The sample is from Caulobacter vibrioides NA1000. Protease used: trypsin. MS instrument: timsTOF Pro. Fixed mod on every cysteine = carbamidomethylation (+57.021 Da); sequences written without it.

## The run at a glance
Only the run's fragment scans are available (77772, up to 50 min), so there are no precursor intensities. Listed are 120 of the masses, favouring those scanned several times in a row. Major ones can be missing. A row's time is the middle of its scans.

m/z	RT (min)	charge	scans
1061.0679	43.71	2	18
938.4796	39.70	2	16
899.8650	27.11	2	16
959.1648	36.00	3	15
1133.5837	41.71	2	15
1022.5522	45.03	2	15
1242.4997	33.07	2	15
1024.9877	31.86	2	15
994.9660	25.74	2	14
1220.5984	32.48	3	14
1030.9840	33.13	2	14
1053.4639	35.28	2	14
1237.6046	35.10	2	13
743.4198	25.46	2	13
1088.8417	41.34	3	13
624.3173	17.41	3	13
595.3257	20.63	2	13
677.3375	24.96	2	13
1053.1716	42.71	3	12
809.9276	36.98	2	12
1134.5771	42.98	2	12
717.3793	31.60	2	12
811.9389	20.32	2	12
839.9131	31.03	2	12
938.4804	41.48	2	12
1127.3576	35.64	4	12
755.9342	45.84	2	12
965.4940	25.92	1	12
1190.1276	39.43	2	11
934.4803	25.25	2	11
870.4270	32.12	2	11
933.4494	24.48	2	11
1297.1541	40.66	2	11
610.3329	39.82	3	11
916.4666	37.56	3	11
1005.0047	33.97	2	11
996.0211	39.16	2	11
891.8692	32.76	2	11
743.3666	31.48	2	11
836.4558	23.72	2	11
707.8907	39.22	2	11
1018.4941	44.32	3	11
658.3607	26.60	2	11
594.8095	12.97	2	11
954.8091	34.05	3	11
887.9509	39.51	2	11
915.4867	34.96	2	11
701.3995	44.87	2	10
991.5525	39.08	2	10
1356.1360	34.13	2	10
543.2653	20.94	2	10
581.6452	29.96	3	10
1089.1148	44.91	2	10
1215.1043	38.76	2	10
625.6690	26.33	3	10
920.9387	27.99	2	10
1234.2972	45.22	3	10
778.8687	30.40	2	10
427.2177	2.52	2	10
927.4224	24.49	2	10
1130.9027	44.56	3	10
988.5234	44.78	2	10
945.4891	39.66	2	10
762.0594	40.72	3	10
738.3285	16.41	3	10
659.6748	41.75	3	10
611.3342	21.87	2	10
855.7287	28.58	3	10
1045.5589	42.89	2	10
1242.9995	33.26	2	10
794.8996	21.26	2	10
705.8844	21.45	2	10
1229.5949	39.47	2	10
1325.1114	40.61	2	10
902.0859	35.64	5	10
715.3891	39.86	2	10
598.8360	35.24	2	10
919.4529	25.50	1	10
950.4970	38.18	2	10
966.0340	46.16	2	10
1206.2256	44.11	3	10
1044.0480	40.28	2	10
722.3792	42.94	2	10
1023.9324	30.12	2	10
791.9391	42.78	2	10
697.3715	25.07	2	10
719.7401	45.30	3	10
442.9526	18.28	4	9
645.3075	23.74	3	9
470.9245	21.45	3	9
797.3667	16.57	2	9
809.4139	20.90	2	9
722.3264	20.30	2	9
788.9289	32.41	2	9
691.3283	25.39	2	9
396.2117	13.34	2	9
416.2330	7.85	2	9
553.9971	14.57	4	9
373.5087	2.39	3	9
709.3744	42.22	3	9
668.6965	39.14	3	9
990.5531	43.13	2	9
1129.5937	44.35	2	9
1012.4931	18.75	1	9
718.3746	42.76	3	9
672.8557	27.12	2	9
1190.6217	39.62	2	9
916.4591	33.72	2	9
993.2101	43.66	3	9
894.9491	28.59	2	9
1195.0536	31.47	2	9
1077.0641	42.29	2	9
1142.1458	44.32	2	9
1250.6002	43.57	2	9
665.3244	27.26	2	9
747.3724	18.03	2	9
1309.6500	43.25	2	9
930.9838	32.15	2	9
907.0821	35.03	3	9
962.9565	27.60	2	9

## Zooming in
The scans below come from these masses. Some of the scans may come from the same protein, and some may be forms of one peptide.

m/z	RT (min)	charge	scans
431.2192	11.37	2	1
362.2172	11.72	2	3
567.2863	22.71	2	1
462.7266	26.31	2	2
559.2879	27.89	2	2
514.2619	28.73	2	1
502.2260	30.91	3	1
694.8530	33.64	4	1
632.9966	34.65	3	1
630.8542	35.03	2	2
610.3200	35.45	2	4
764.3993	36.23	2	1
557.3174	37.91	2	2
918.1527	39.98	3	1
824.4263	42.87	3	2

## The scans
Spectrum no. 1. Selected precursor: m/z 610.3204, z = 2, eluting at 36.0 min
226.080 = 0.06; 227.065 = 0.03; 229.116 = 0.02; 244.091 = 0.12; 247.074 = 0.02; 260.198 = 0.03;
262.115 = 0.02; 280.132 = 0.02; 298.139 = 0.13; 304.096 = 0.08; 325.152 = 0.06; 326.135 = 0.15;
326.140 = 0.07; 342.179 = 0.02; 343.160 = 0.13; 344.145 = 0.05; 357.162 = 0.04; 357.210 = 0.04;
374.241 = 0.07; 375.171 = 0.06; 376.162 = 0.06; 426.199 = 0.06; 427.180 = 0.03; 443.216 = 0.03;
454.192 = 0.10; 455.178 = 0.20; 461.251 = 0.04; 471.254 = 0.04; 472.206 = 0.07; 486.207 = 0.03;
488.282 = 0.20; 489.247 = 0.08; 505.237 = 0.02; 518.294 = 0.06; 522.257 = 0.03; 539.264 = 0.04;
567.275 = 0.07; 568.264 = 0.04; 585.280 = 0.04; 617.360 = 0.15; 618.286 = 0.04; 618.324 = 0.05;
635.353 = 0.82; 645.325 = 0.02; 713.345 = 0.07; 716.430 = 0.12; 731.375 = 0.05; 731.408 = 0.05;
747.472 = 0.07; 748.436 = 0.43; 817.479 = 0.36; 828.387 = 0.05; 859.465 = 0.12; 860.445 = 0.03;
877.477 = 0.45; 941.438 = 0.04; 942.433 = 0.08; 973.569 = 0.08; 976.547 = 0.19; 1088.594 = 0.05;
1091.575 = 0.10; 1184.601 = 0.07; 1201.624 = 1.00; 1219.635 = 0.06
Marked peaks:
  226.08 b2-18
  227.07 b2-17
  229.12 int VE
  244.09 b2
  260.20 y2
  325.15 b3-18
  326.14 b3-17
  342.18 int NNL
  343.16 b3
  344.15 int DVE
  357.21 y3-17
  374.24 y3
  376.16 int FNN
  454.19 b4-18
  455.18 b4-17
  471.25 y4-17
  472.21 b4
  488.28 y4
  489.25 int IFNN
  567.28 b5-18
  568.26 b5-17
  585.28 b5
  618.32 y5-17
  635.35 y5
  731.41 y6-17
  748.44 y6
  828.39 b7-18
  859.47 y7-18
  860.45 y7-17
  877.48 y7
  942.43 b8-18
  976.55 y8
  1091.58 y9
  1219.64 precursor
First choice: QDVEIFNNLK
Match confidence: 99%
From: Ribonuclease D (rnd, A0A0H3CAA2)

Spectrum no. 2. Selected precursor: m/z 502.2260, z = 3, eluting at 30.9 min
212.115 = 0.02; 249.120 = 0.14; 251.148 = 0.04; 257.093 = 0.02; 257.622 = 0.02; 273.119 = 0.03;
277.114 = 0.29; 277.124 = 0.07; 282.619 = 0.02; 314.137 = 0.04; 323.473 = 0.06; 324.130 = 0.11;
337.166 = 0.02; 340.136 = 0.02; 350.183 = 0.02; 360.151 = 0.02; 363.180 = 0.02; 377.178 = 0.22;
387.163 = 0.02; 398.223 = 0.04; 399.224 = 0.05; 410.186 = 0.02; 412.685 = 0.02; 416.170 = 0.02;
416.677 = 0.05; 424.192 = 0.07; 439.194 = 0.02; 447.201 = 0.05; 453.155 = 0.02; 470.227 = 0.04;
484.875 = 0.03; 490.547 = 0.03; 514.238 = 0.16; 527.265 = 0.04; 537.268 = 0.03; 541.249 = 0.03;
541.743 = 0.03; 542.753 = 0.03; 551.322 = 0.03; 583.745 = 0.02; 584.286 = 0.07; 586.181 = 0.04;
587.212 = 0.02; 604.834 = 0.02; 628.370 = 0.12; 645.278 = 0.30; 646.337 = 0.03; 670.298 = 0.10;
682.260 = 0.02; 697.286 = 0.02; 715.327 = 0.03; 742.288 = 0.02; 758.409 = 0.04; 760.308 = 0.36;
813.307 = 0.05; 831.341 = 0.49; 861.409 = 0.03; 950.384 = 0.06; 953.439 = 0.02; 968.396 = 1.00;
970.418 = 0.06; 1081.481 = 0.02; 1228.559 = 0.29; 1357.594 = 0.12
Marked peaks:
  249.12 a2
  251.15 int LH
  257.62 y4(2+)
  273.12 y2-17
  277.11 b2
  314.14 y5-18(2+)
  324.13 int HAD
  360.15 y3-17
  377.18 y3
  410.19 y10(3+)
  416.17 y7(2+)
  424.19 b3
  514.24 y4
  527.27 int EFLH
  537.27 b4
  541.25 y9(2+)
  645.28 y5
  670.30 y11-18(2+)
  742.29 y6-18
  760.31 y6
  831.34 y7
  950.38 y8-18
  968.40 y8
  1081.48 y9
  1228.56 y10
  1357.59 y11
First choice: FEFLHADMHSDR
Match confidence: 99%
From: Methyltransferase (CCNA_01978, A0A0H3C980)

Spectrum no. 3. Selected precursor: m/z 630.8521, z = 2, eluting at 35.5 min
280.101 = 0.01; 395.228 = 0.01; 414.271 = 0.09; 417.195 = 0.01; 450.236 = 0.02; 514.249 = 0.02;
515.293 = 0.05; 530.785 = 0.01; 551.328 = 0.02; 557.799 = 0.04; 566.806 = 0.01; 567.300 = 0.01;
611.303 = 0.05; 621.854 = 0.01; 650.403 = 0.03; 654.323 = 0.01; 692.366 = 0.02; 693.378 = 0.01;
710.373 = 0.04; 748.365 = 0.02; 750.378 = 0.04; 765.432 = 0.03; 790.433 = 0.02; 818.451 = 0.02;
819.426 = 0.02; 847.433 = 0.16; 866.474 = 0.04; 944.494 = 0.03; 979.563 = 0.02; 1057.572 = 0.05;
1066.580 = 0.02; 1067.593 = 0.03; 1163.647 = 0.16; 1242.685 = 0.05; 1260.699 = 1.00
Marked peaks:
  395.23 b4
  414.27 y4
  417.20 int SLTD
  514.25 int PSLTD
  551.33 y5
  557.80 b11(2+)
  611.30 b6
  621.85 precursor-18(2+)
  650.40 y6
  692.37 b7-18
  710.37 b7
  765.43 y7
  847.43 b8
  866.47 y8
  944.49 b9
  979.56 y9
  1057.57 b10
  1066.58 y10
  1163.65 y11
  1260.70 precursor
First choice: PPSLTDVHPLGK
Match confidence: 99%
From: glutathione transferase (CCNA_03185, A0A0H3CBN5)

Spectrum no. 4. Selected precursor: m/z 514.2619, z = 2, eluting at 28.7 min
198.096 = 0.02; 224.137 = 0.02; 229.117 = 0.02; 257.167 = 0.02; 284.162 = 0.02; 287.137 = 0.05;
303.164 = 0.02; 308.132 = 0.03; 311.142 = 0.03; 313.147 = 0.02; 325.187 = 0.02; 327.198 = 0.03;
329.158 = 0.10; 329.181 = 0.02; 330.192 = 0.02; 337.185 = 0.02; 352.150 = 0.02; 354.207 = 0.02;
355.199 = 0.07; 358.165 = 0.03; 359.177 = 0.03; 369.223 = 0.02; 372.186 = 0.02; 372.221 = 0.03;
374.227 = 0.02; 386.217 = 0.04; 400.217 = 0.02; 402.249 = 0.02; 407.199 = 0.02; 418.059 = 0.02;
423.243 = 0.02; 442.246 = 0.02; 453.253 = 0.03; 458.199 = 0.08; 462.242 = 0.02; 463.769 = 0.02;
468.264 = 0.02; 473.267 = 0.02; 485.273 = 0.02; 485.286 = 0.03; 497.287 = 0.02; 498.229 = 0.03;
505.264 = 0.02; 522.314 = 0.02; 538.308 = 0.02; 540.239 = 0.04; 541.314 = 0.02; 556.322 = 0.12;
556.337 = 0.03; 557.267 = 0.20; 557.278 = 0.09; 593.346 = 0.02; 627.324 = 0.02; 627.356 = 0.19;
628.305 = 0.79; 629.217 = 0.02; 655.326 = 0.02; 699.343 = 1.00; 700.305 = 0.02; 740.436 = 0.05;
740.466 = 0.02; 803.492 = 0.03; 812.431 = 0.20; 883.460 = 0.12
Marked peaks:
  287.14 b4
  473.27 y5
  498.23 b6
  505.26 precursor-18(2+)
  627.36 y7
First choice: TGAGNPGPAASK
Match confidence: 45%
From: a variant or close relative of Acetolactate synthase (CCNA_00397, A0A0H3C5S6), if the peptide is right

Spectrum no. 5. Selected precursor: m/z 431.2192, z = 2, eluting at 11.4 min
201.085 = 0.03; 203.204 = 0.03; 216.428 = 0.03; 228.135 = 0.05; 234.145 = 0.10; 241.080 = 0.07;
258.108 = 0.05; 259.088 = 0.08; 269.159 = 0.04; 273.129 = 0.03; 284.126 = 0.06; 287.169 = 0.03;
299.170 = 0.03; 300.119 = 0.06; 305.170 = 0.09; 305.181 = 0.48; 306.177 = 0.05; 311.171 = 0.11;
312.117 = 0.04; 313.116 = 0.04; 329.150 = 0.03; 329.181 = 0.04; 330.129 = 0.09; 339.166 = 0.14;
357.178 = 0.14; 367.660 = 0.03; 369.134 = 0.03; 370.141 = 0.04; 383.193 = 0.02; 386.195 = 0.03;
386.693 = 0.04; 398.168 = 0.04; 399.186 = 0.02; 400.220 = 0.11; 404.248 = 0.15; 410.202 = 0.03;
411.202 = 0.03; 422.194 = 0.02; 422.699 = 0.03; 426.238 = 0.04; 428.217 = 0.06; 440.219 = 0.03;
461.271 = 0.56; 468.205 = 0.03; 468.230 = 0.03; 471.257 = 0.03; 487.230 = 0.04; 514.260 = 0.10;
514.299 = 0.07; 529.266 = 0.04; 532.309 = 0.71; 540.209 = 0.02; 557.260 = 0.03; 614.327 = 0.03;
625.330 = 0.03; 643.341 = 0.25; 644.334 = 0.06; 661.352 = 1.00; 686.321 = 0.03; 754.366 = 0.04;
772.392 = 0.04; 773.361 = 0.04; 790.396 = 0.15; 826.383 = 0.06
Marked peaks:
  201.09 b2
  228.14 int AGV
  234.15 y2
  258.11 int EAG
  287.17 y3-18
  299.17 int AGVA
  305.18 y3
  312.12 b3-18
  330.13 b3
  357.18 int EAGV
  386.69 y8-18(2+)
  404.25 y4
  422.70 precursor-17(2+)
  461.27 y5
  514.30 y6-18
  532.31 y6
  557.26 b6
  643.34 y7-18
  644.33 y7-17
  661.35 y7
  772.39 y8-18
  773.36 y8-17
  790.40 y8
First choice: AEEAGVASK
Match confidence: 99%
From: Ribonuclease D (rnd, A0A0H3CAA2)

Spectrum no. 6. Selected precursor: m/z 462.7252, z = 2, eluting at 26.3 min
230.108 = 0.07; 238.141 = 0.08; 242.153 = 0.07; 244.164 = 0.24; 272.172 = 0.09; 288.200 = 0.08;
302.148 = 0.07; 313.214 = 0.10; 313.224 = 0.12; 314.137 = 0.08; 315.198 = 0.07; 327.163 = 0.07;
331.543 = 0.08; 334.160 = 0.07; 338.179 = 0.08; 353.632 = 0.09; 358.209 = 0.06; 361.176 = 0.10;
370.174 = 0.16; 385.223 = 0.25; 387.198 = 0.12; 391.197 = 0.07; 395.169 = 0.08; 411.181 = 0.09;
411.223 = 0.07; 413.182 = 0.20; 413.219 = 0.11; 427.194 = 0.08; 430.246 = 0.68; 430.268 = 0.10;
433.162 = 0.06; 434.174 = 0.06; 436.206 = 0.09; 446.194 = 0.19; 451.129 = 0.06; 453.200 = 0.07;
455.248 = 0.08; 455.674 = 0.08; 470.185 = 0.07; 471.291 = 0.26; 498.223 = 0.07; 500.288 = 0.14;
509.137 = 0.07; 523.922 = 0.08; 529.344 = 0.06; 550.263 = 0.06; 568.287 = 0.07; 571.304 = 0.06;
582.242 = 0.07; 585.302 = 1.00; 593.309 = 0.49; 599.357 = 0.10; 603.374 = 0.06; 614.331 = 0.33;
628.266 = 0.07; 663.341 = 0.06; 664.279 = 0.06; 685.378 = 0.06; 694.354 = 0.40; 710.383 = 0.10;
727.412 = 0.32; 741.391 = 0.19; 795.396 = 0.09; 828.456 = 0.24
Marked peaks:
  244.16 y2
  314.14 b3-18
  413.22 y3-17
  430.25 y3
  593.31 y4
  694.35 y5
  795.40 y6
First choice: ETTYWPK
Match confidence: 99%
From: Ribonuclease D (rnd, A0A0H3CAA2)

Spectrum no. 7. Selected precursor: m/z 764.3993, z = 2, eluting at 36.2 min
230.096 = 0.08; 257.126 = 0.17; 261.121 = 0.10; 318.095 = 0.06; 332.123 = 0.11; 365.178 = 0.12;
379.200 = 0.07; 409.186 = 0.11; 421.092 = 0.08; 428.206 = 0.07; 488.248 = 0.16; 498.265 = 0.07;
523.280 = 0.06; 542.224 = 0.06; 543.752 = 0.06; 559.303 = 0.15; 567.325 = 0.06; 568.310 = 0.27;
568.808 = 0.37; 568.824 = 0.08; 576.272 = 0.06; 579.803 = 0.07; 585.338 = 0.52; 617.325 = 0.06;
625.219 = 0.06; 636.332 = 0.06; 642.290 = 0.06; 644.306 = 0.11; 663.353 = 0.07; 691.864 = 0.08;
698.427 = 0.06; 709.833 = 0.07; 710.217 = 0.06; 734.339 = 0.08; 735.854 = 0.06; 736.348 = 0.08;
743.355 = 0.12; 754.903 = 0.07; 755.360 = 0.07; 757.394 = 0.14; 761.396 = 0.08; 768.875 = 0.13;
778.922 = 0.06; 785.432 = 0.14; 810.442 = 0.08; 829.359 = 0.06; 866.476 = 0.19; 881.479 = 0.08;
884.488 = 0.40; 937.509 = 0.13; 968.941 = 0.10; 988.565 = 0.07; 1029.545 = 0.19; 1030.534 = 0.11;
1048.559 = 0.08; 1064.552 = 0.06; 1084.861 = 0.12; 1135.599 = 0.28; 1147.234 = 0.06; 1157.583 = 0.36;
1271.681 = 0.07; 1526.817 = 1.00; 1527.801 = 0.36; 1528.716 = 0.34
Marked peaks: no assignments
First choice: no confident match

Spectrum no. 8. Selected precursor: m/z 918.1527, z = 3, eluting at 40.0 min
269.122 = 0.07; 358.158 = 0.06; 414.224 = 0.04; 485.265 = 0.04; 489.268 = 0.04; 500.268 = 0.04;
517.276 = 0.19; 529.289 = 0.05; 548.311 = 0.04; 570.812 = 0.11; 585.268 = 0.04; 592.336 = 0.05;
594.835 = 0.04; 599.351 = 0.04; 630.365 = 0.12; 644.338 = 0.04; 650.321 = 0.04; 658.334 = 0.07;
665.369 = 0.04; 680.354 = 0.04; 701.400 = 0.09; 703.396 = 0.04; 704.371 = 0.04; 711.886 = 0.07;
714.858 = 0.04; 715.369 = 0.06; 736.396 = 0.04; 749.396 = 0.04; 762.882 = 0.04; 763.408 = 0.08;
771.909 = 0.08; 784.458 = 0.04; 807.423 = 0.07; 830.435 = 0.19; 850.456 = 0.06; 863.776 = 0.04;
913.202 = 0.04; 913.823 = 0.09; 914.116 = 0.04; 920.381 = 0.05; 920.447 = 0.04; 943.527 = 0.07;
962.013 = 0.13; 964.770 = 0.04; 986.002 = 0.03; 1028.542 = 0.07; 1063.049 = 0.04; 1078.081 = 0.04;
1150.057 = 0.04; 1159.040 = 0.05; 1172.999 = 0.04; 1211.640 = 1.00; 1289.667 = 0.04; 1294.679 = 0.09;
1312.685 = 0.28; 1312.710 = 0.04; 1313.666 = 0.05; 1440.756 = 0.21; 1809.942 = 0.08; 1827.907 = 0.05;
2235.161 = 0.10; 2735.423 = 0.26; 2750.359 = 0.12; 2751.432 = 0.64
Marked peaks:
  517.28 y4
  529.29 y9(2+)
  570.81 b10(2+)
  599.35 b5
  630.37 y5
  701.40 y6
  711.89 b13-18(2+)
  762.88 b14-17(2+)
  830.44 y7
  943.53 y8
  962.01 b18(2+)
  1211.64 b11
  1289.67 b24(2+)
  1294.68 b12-18
  1312.69 y12
  1312.71 b12
  1440.76 b13
  1809.94 b17
First choice: ILKDEAIDELATQTPGNLEALN[Deamidated]NLR
Match confidence: 50%
Other contenders: ILKDEAIDELATQTPGNLEALNN[Deamidated]LR 45%
From: Ribonuclease D (rnd, A0A0H3CAA2)

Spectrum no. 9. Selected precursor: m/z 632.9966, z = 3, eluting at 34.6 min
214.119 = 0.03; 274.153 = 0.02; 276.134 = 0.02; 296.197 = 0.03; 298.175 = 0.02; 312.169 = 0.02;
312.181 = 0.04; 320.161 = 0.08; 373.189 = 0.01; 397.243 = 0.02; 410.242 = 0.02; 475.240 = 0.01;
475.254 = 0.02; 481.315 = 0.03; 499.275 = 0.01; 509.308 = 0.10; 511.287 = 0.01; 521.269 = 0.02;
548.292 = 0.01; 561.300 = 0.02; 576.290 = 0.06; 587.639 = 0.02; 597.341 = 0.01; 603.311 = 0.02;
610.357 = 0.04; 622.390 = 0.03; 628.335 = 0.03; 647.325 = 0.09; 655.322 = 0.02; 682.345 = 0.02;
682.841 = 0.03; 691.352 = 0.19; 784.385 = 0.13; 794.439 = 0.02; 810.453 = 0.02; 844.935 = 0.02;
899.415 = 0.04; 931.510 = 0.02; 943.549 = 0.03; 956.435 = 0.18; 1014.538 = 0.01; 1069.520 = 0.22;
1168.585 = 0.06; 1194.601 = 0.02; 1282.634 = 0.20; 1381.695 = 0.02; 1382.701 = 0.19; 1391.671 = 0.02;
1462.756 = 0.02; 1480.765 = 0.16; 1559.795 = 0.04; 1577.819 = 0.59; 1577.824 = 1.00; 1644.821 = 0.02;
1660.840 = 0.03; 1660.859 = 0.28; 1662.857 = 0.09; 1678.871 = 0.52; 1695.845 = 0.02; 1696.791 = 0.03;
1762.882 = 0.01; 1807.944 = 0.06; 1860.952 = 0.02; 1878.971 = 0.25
Marked peaks:
  214.12 int VN
  296.20 int PVV
  298.18 int TPV
  312.18 y2
  320.16 b3
  397.24 int TPVV
  410.24 int PVVN
  475.24 y3
  509.31 int PVVNV
  576.29 y4
  597.34 b6-18
  622.39 int PVVNVI
  647.33 y5
  682.35 y12-18(2+)
  682.84 y12-17(2+)
  691.35 y12(2+)
  784.39 y6
  810.45 b8-18
  899.42 y7
  956.44 y8
  1069.52 y9
  1168.59 y10
  1282.63 y11
  1381.70 y12
  1462.76 y13-18
  1480.77 y13
  1559.80 y14-18
  1577.82 y14
  1660.86 y15-18
  1678.87 y15
  1807.94 y16-18
First choice: AFTPVVNVIGDHATYHR
Match confidence: 99%
From: Acetolactate synthase (CCNA_00397, A0A0H3C5S6)

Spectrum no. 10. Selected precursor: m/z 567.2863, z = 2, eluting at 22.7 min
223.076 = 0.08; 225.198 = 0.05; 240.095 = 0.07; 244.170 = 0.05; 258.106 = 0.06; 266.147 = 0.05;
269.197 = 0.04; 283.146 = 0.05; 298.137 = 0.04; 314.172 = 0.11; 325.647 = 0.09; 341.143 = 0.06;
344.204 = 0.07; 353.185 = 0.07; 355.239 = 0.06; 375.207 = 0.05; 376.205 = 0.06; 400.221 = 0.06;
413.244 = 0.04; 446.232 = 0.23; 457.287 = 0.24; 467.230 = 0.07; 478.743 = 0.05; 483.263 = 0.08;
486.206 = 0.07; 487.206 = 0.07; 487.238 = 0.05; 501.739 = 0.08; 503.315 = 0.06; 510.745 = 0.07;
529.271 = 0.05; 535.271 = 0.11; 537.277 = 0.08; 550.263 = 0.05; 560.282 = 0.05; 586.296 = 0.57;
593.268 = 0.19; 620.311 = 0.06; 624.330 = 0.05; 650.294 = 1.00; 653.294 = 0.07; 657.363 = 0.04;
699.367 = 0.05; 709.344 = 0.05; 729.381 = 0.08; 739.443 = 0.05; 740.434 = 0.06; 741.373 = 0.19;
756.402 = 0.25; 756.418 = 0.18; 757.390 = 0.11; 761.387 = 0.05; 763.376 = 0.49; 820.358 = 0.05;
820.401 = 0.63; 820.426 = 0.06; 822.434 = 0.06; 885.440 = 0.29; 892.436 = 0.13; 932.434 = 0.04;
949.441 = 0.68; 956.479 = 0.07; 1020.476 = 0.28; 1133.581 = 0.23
Marked peaks:
  314.17 b3
  325.65 y6(2+)
  353.19 b4-18
  446.23 y4
  478.74 y10-64(2+)
  501.74 y10-18(2+)
  510.75 y10(2+)
  529.27 y5-64
  586.30 y6-64
  593.27 y5
  624.33 b7-64
  650.29 y6
  741.37 b8-18
  756.40 y8-64
  763.38 y7
  820.40 y8
  885.44 y9-64
  949.44 y9
  956.48 y10-64
  1020.48 y10
First choice: LAEGLGM[Oxidation]AAER
Match confidence: 99%
From: Acetolactate synthase (CCNA_00397, A0A0H3C5S6)

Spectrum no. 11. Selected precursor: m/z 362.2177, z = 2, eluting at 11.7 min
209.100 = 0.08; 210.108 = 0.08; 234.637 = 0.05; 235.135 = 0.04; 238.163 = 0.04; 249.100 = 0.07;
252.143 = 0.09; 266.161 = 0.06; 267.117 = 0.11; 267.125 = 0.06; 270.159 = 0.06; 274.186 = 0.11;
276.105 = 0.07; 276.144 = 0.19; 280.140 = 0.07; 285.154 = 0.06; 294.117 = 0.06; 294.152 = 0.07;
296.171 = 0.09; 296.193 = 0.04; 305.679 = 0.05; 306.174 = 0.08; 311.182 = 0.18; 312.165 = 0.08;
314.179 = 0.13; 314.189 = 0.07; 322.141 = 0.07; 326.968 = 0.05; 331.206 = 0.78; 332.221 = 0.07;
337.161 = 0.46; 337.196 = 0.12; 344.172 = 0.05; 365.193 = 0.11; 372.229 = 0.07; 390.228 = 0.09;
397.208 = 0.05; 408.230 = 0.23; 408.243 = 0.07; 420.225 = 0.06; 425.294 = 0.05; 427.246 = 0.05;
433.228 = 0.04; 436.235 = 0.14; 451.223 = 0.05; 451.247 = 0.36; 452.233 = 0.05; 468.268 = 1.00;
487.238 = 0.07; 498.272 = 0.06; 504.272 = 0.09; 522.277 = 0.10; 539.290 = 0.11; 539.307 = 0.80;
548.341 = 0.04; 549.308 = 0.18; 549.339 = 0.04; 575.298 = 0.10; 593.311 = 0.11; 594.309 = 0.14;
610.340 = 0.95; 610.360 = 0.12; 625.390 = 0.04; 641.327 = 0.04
Marked peaks:
  234.64 y4(2+)
  266.16 b6-18(2+)
  270.16 y5(2+)
  274.19 y2
  280.14 int AAH
  305.68 y6(2+)
  314.18 y3-17
  331.21 y3
  337.16 int AAHG
  365.19 int AHGV
  451.25 y4-17
  468.27 y4
  522.28 y5-17
  539.31 y5
  549.31 b6
  593.31 y6-17
  610.34 y6
First choice: LAAHGVR
Match confidence: 99%
From: Acetolactate synthase (CCNA_00397, A0A0H3C5S6)

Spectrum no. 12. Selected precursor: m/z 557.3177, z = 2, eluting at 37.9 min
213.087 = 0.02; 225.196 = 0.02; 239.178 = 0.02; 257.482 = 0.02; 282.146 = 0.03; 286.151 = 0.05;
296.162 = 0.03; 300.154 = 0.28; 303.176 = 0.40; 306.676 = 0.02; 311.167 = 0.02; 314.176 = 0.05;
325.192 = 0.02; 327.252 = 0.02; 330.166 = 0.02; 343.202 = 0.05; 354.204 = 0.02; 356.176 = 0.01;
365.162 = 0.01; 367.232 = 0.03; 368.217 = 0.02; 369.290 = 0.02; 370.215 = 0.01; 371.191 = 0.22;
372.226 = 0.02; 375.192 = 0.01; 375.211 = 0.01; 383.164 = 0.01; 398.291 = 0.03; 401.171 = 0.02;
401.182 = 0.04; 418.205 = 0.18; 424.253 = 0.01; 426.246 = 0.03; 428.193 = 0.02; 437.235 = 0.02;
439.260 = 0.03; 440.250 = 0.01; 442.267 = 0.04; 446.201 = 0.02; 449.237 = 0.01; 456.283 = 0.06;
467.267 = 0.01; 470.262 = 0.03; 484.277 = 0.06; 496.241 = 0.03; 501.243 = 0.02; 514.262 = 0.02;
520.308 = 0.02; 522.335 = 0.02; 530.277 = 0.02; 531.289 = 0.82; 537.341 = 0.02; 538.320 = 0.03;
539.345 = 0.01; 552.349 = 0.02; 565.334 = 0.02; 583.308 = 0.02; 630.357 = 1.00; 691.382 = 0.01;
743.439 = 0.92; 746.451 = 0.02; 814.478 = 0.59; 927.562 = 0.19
Marked peaks:
  282.15 b3-18
  286.15 y3-17
  300.15 b3
  303.18 y3
  306.68 y6-18(2+)
  371.19 b4
  372.23 y7(2+)
  401.18 y4-17
  418.21 y4
  456.28 a5
  484.28 b5
  514.26 y5-17
  531.29 y5
  565.33 b6-18
  630.36 y6
  743.44 y7
  814.48 y8
  927.56 y9
First choice: GELALVLDGAR
Match confidence: 99%
From: Ribonuclease D (rnd, A0A0H3CAA2)

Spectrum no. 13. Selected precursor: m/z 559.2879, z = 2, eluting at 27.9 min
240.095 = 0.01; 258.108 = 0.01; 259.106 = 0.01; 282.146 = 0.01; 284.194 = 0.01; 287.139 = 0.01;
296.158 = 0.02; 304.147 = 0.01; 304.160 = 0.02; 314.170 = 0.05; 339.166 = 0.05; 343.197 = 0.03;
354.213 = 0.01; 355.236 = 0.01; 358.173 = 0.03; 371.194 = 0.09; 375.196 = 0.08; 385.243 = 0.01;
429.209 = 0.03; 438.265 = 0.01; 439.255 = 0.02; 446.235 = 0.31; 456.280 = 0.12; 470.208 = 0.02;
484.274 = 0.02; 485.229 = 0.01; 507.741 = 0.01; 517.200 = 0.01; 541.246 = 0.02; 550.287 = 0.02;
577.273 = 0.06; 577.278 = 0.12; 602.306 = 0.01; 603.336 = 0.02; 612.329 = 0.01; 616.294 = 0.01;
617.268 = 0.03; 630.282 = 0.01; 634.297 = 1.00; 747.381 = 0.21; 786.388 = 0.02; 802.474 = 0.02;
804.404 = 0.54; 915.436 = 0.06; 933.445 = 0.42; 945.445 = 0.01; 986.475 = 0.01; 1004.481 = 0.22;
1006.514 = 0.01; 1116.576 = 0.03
Compared with scan 10, this peptide measures about 16.00 Da lighter. Recurring here: scan 10's b3 and y4. Moved by the same mass: scan 10's y5 to 577.28, y6 to 634.30, y7 to 747.38, y8 to 804.40, y9 to 933.45.
Marked peaks:
  258.11 int AEG
  287.14 y2-17
  296.16 b3-18
  304.16 y2
  314.17 b3
  343.20 a4
  358.17 y3-17
  371.19 b4
  375.20 y3
  429.21 y4-17
  446.24 y4
  456.28 a5
  484.27 b5
  550.29 precursor-18(2+)
  577.28 y5
  616.29 y6-18
  617.27 y6-17
  634.30 y6
  747.38 y7
  786.39 y8-18
  804.40 y8
  915.44 y9-18
  933.45 y9
  986.48 y10-18
  1004.48 y10
First choice: LAEGLGMAAER
Match confidence: 99%
From: Acetolactate synthase (CCNA_00397, A0A0H3C5S6)

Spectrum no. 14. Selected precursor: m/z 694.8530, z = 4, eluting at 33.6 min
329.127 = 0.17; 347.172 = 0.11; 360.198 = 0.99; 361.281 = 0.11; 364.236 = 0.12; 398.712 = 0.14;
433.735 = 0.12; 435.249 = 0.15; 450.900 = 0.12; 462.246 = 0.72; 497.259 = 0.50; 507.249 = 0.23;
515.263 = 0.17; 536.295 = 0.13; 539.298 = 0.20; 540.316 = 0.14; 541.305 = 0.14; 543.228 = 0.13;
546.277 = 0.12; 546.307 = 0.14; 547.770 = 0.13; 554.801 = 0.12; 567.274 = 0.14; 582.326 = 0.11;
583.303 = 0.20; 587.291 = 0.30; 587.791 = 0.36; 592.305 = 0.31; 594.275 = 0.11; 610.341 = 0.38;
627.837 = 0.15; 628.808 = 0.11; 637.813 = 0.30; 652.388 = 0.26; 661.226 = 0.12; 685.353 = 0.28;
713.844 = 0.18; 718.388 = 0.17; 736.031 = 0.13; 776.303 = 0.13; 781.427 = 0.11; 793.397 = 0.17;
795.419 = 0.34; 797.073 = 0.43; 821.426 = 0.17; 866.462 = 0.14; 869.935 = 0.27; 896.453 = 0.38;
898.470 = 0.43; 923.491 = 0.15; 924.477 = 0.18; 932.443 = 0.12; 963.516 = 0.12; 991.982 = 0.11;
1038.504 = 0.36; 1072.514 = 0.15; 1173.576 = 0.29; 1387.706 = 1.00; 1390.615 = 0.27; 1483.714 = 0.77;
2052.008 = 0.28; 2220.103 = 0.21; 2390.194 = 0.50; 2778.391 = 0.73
Marked peaks:
  329.13 int PAC
  360.20 y3
  364.24 int LLH
  433.74 y8(2+)
  450.90 b13(3+)
  462.25 y9(2+)
  497.26 y4
  610.34 y5
  713.84 y14(2+)
  795.42 y7
  797.07 y23(3+)
  866.46 y8
  869.94 b17(2+)
  923.49 y9
  1038.50 y10
  1483.71 y15
First choice: MAGKPACTLLHLGPGYAN[Deamidated]GAANLHNAR
Match confidence: 90%
From: Acetolactate synthase (CCNA_00397, A0A0H3C5S6)

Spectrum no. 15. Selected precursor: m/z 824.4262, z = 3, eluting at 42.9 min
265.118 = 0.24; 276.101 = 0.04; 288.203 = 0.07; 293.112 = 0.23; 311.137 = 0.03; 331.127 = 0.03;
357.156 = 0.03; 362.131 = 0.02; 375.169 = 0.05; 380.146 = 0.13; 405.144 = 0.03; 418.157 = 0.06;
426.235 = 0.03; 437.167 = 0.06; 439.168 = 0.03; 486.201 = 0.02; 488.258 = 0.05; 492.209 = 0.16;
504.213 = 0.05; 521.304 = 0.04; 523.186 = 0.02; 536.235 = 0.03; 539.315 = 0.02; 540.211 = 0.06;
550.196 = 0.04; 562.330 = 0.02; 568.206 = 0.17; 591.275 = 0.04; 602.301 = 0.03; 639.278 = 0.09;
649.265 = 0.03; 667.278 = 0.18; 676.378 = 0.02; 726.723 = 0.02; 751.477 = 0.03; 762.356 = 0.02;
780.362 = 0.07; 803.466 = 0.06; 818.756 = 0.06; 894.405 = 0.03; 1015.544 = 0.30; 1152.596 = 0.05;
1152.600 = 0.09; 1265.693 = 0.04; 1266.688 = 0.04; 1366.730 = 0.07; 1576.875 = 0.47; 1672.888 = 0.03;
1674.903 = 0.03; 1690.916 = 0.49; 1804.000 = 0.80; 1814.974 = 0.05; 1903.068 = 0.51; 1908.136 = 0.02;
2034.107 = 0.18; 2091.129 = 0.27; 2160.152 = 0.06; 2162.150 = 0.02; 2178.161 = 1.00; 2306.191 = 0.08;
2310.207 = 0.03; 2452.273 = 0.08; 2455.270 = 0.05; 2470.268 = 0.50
Marked peaks: no assignments
First choice: no confident match
Some peaks fit a peptide that may have been co-isolated: YESGMVINPLTIHPDTTLAEIR, charge 3, m/z 824.09; its peaks: y2 288.20, b2 293.11, b3 380.15, b4 437.17, b5 568.21, b6 667.28, b7 780.36, y7 803.47, b8 894.41, y9 1015.54, y10 1152.60, y11 1265.69, y12 1366.73, y14 1576.88, y15 1690.92, y16 1804.00, y17 1903.07, y18 2034.11, y19 2091.13, y20 2178.16

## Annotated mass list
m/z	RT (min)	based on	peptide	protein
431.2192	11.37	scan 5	AEEAGVASK	rnd
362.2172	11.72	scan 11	LAAHGVR	Acetolactate synthase (A0A0H3C5S6)
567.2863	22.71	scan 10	LAEGLGM[Oxidation]AAER	Acetolactate synthase (A0A0H3C5S6)
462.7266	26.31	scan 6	ETTYWPK	rnd
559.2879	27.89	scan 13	LAEGLGMAAER	Acetolactate synthase (A0A0H3C5S6)
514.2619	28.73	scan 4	TGAGNPGPAASK (only a guess)	a variant or close relative of Acetolactate synthase (A0A0H3C5S6), if the peptide is right
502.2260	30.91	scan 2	FEFLHADMHSDR	Methyltransferase (A0A0H3C980)
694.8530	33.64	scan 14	MAGKPACTLLHLGPGYAN[Deamidated]GAANLHNAR	Acetolactate synthase (A0A0H3C5S6)
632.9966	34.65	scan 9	AFTPVVNVIGDHATYHR	Acetolactate synthase (A0A0H3C5S6)
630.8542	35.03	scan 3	PPSLTDVHPLGK	glutathione transferase (A0A0H3CBN5)
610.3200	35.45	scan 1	QDVEIFNNLK	rnd
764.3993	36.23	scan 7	no label	-
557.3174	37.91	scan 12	GELALVLDGAR	rnd
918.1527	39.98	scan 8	ILKDEAIDELATQTPGNLEALN[Deamidated]NLR (site uncertain)	rnd
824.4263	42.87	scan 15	no label	-

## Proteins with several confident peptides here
- Scans 1, 5, 6, 8 and 12: 5 peptides of Ribonuclease D (rnd, A0A0H3CAA2). These scans cover residues 32-38, 83-92, 235-259, 318-326 and 366-376 of its 389 residues.
- Scans 9, 10, 11, 13 and 14: 4 peptides of Acetolactate synthase (CCNA_00397, A0A0H3C5S6). These scans cover residues 61-87, 89-105, 220-226 and 475-485 of its 512 residues. Scan 4 may belong here too.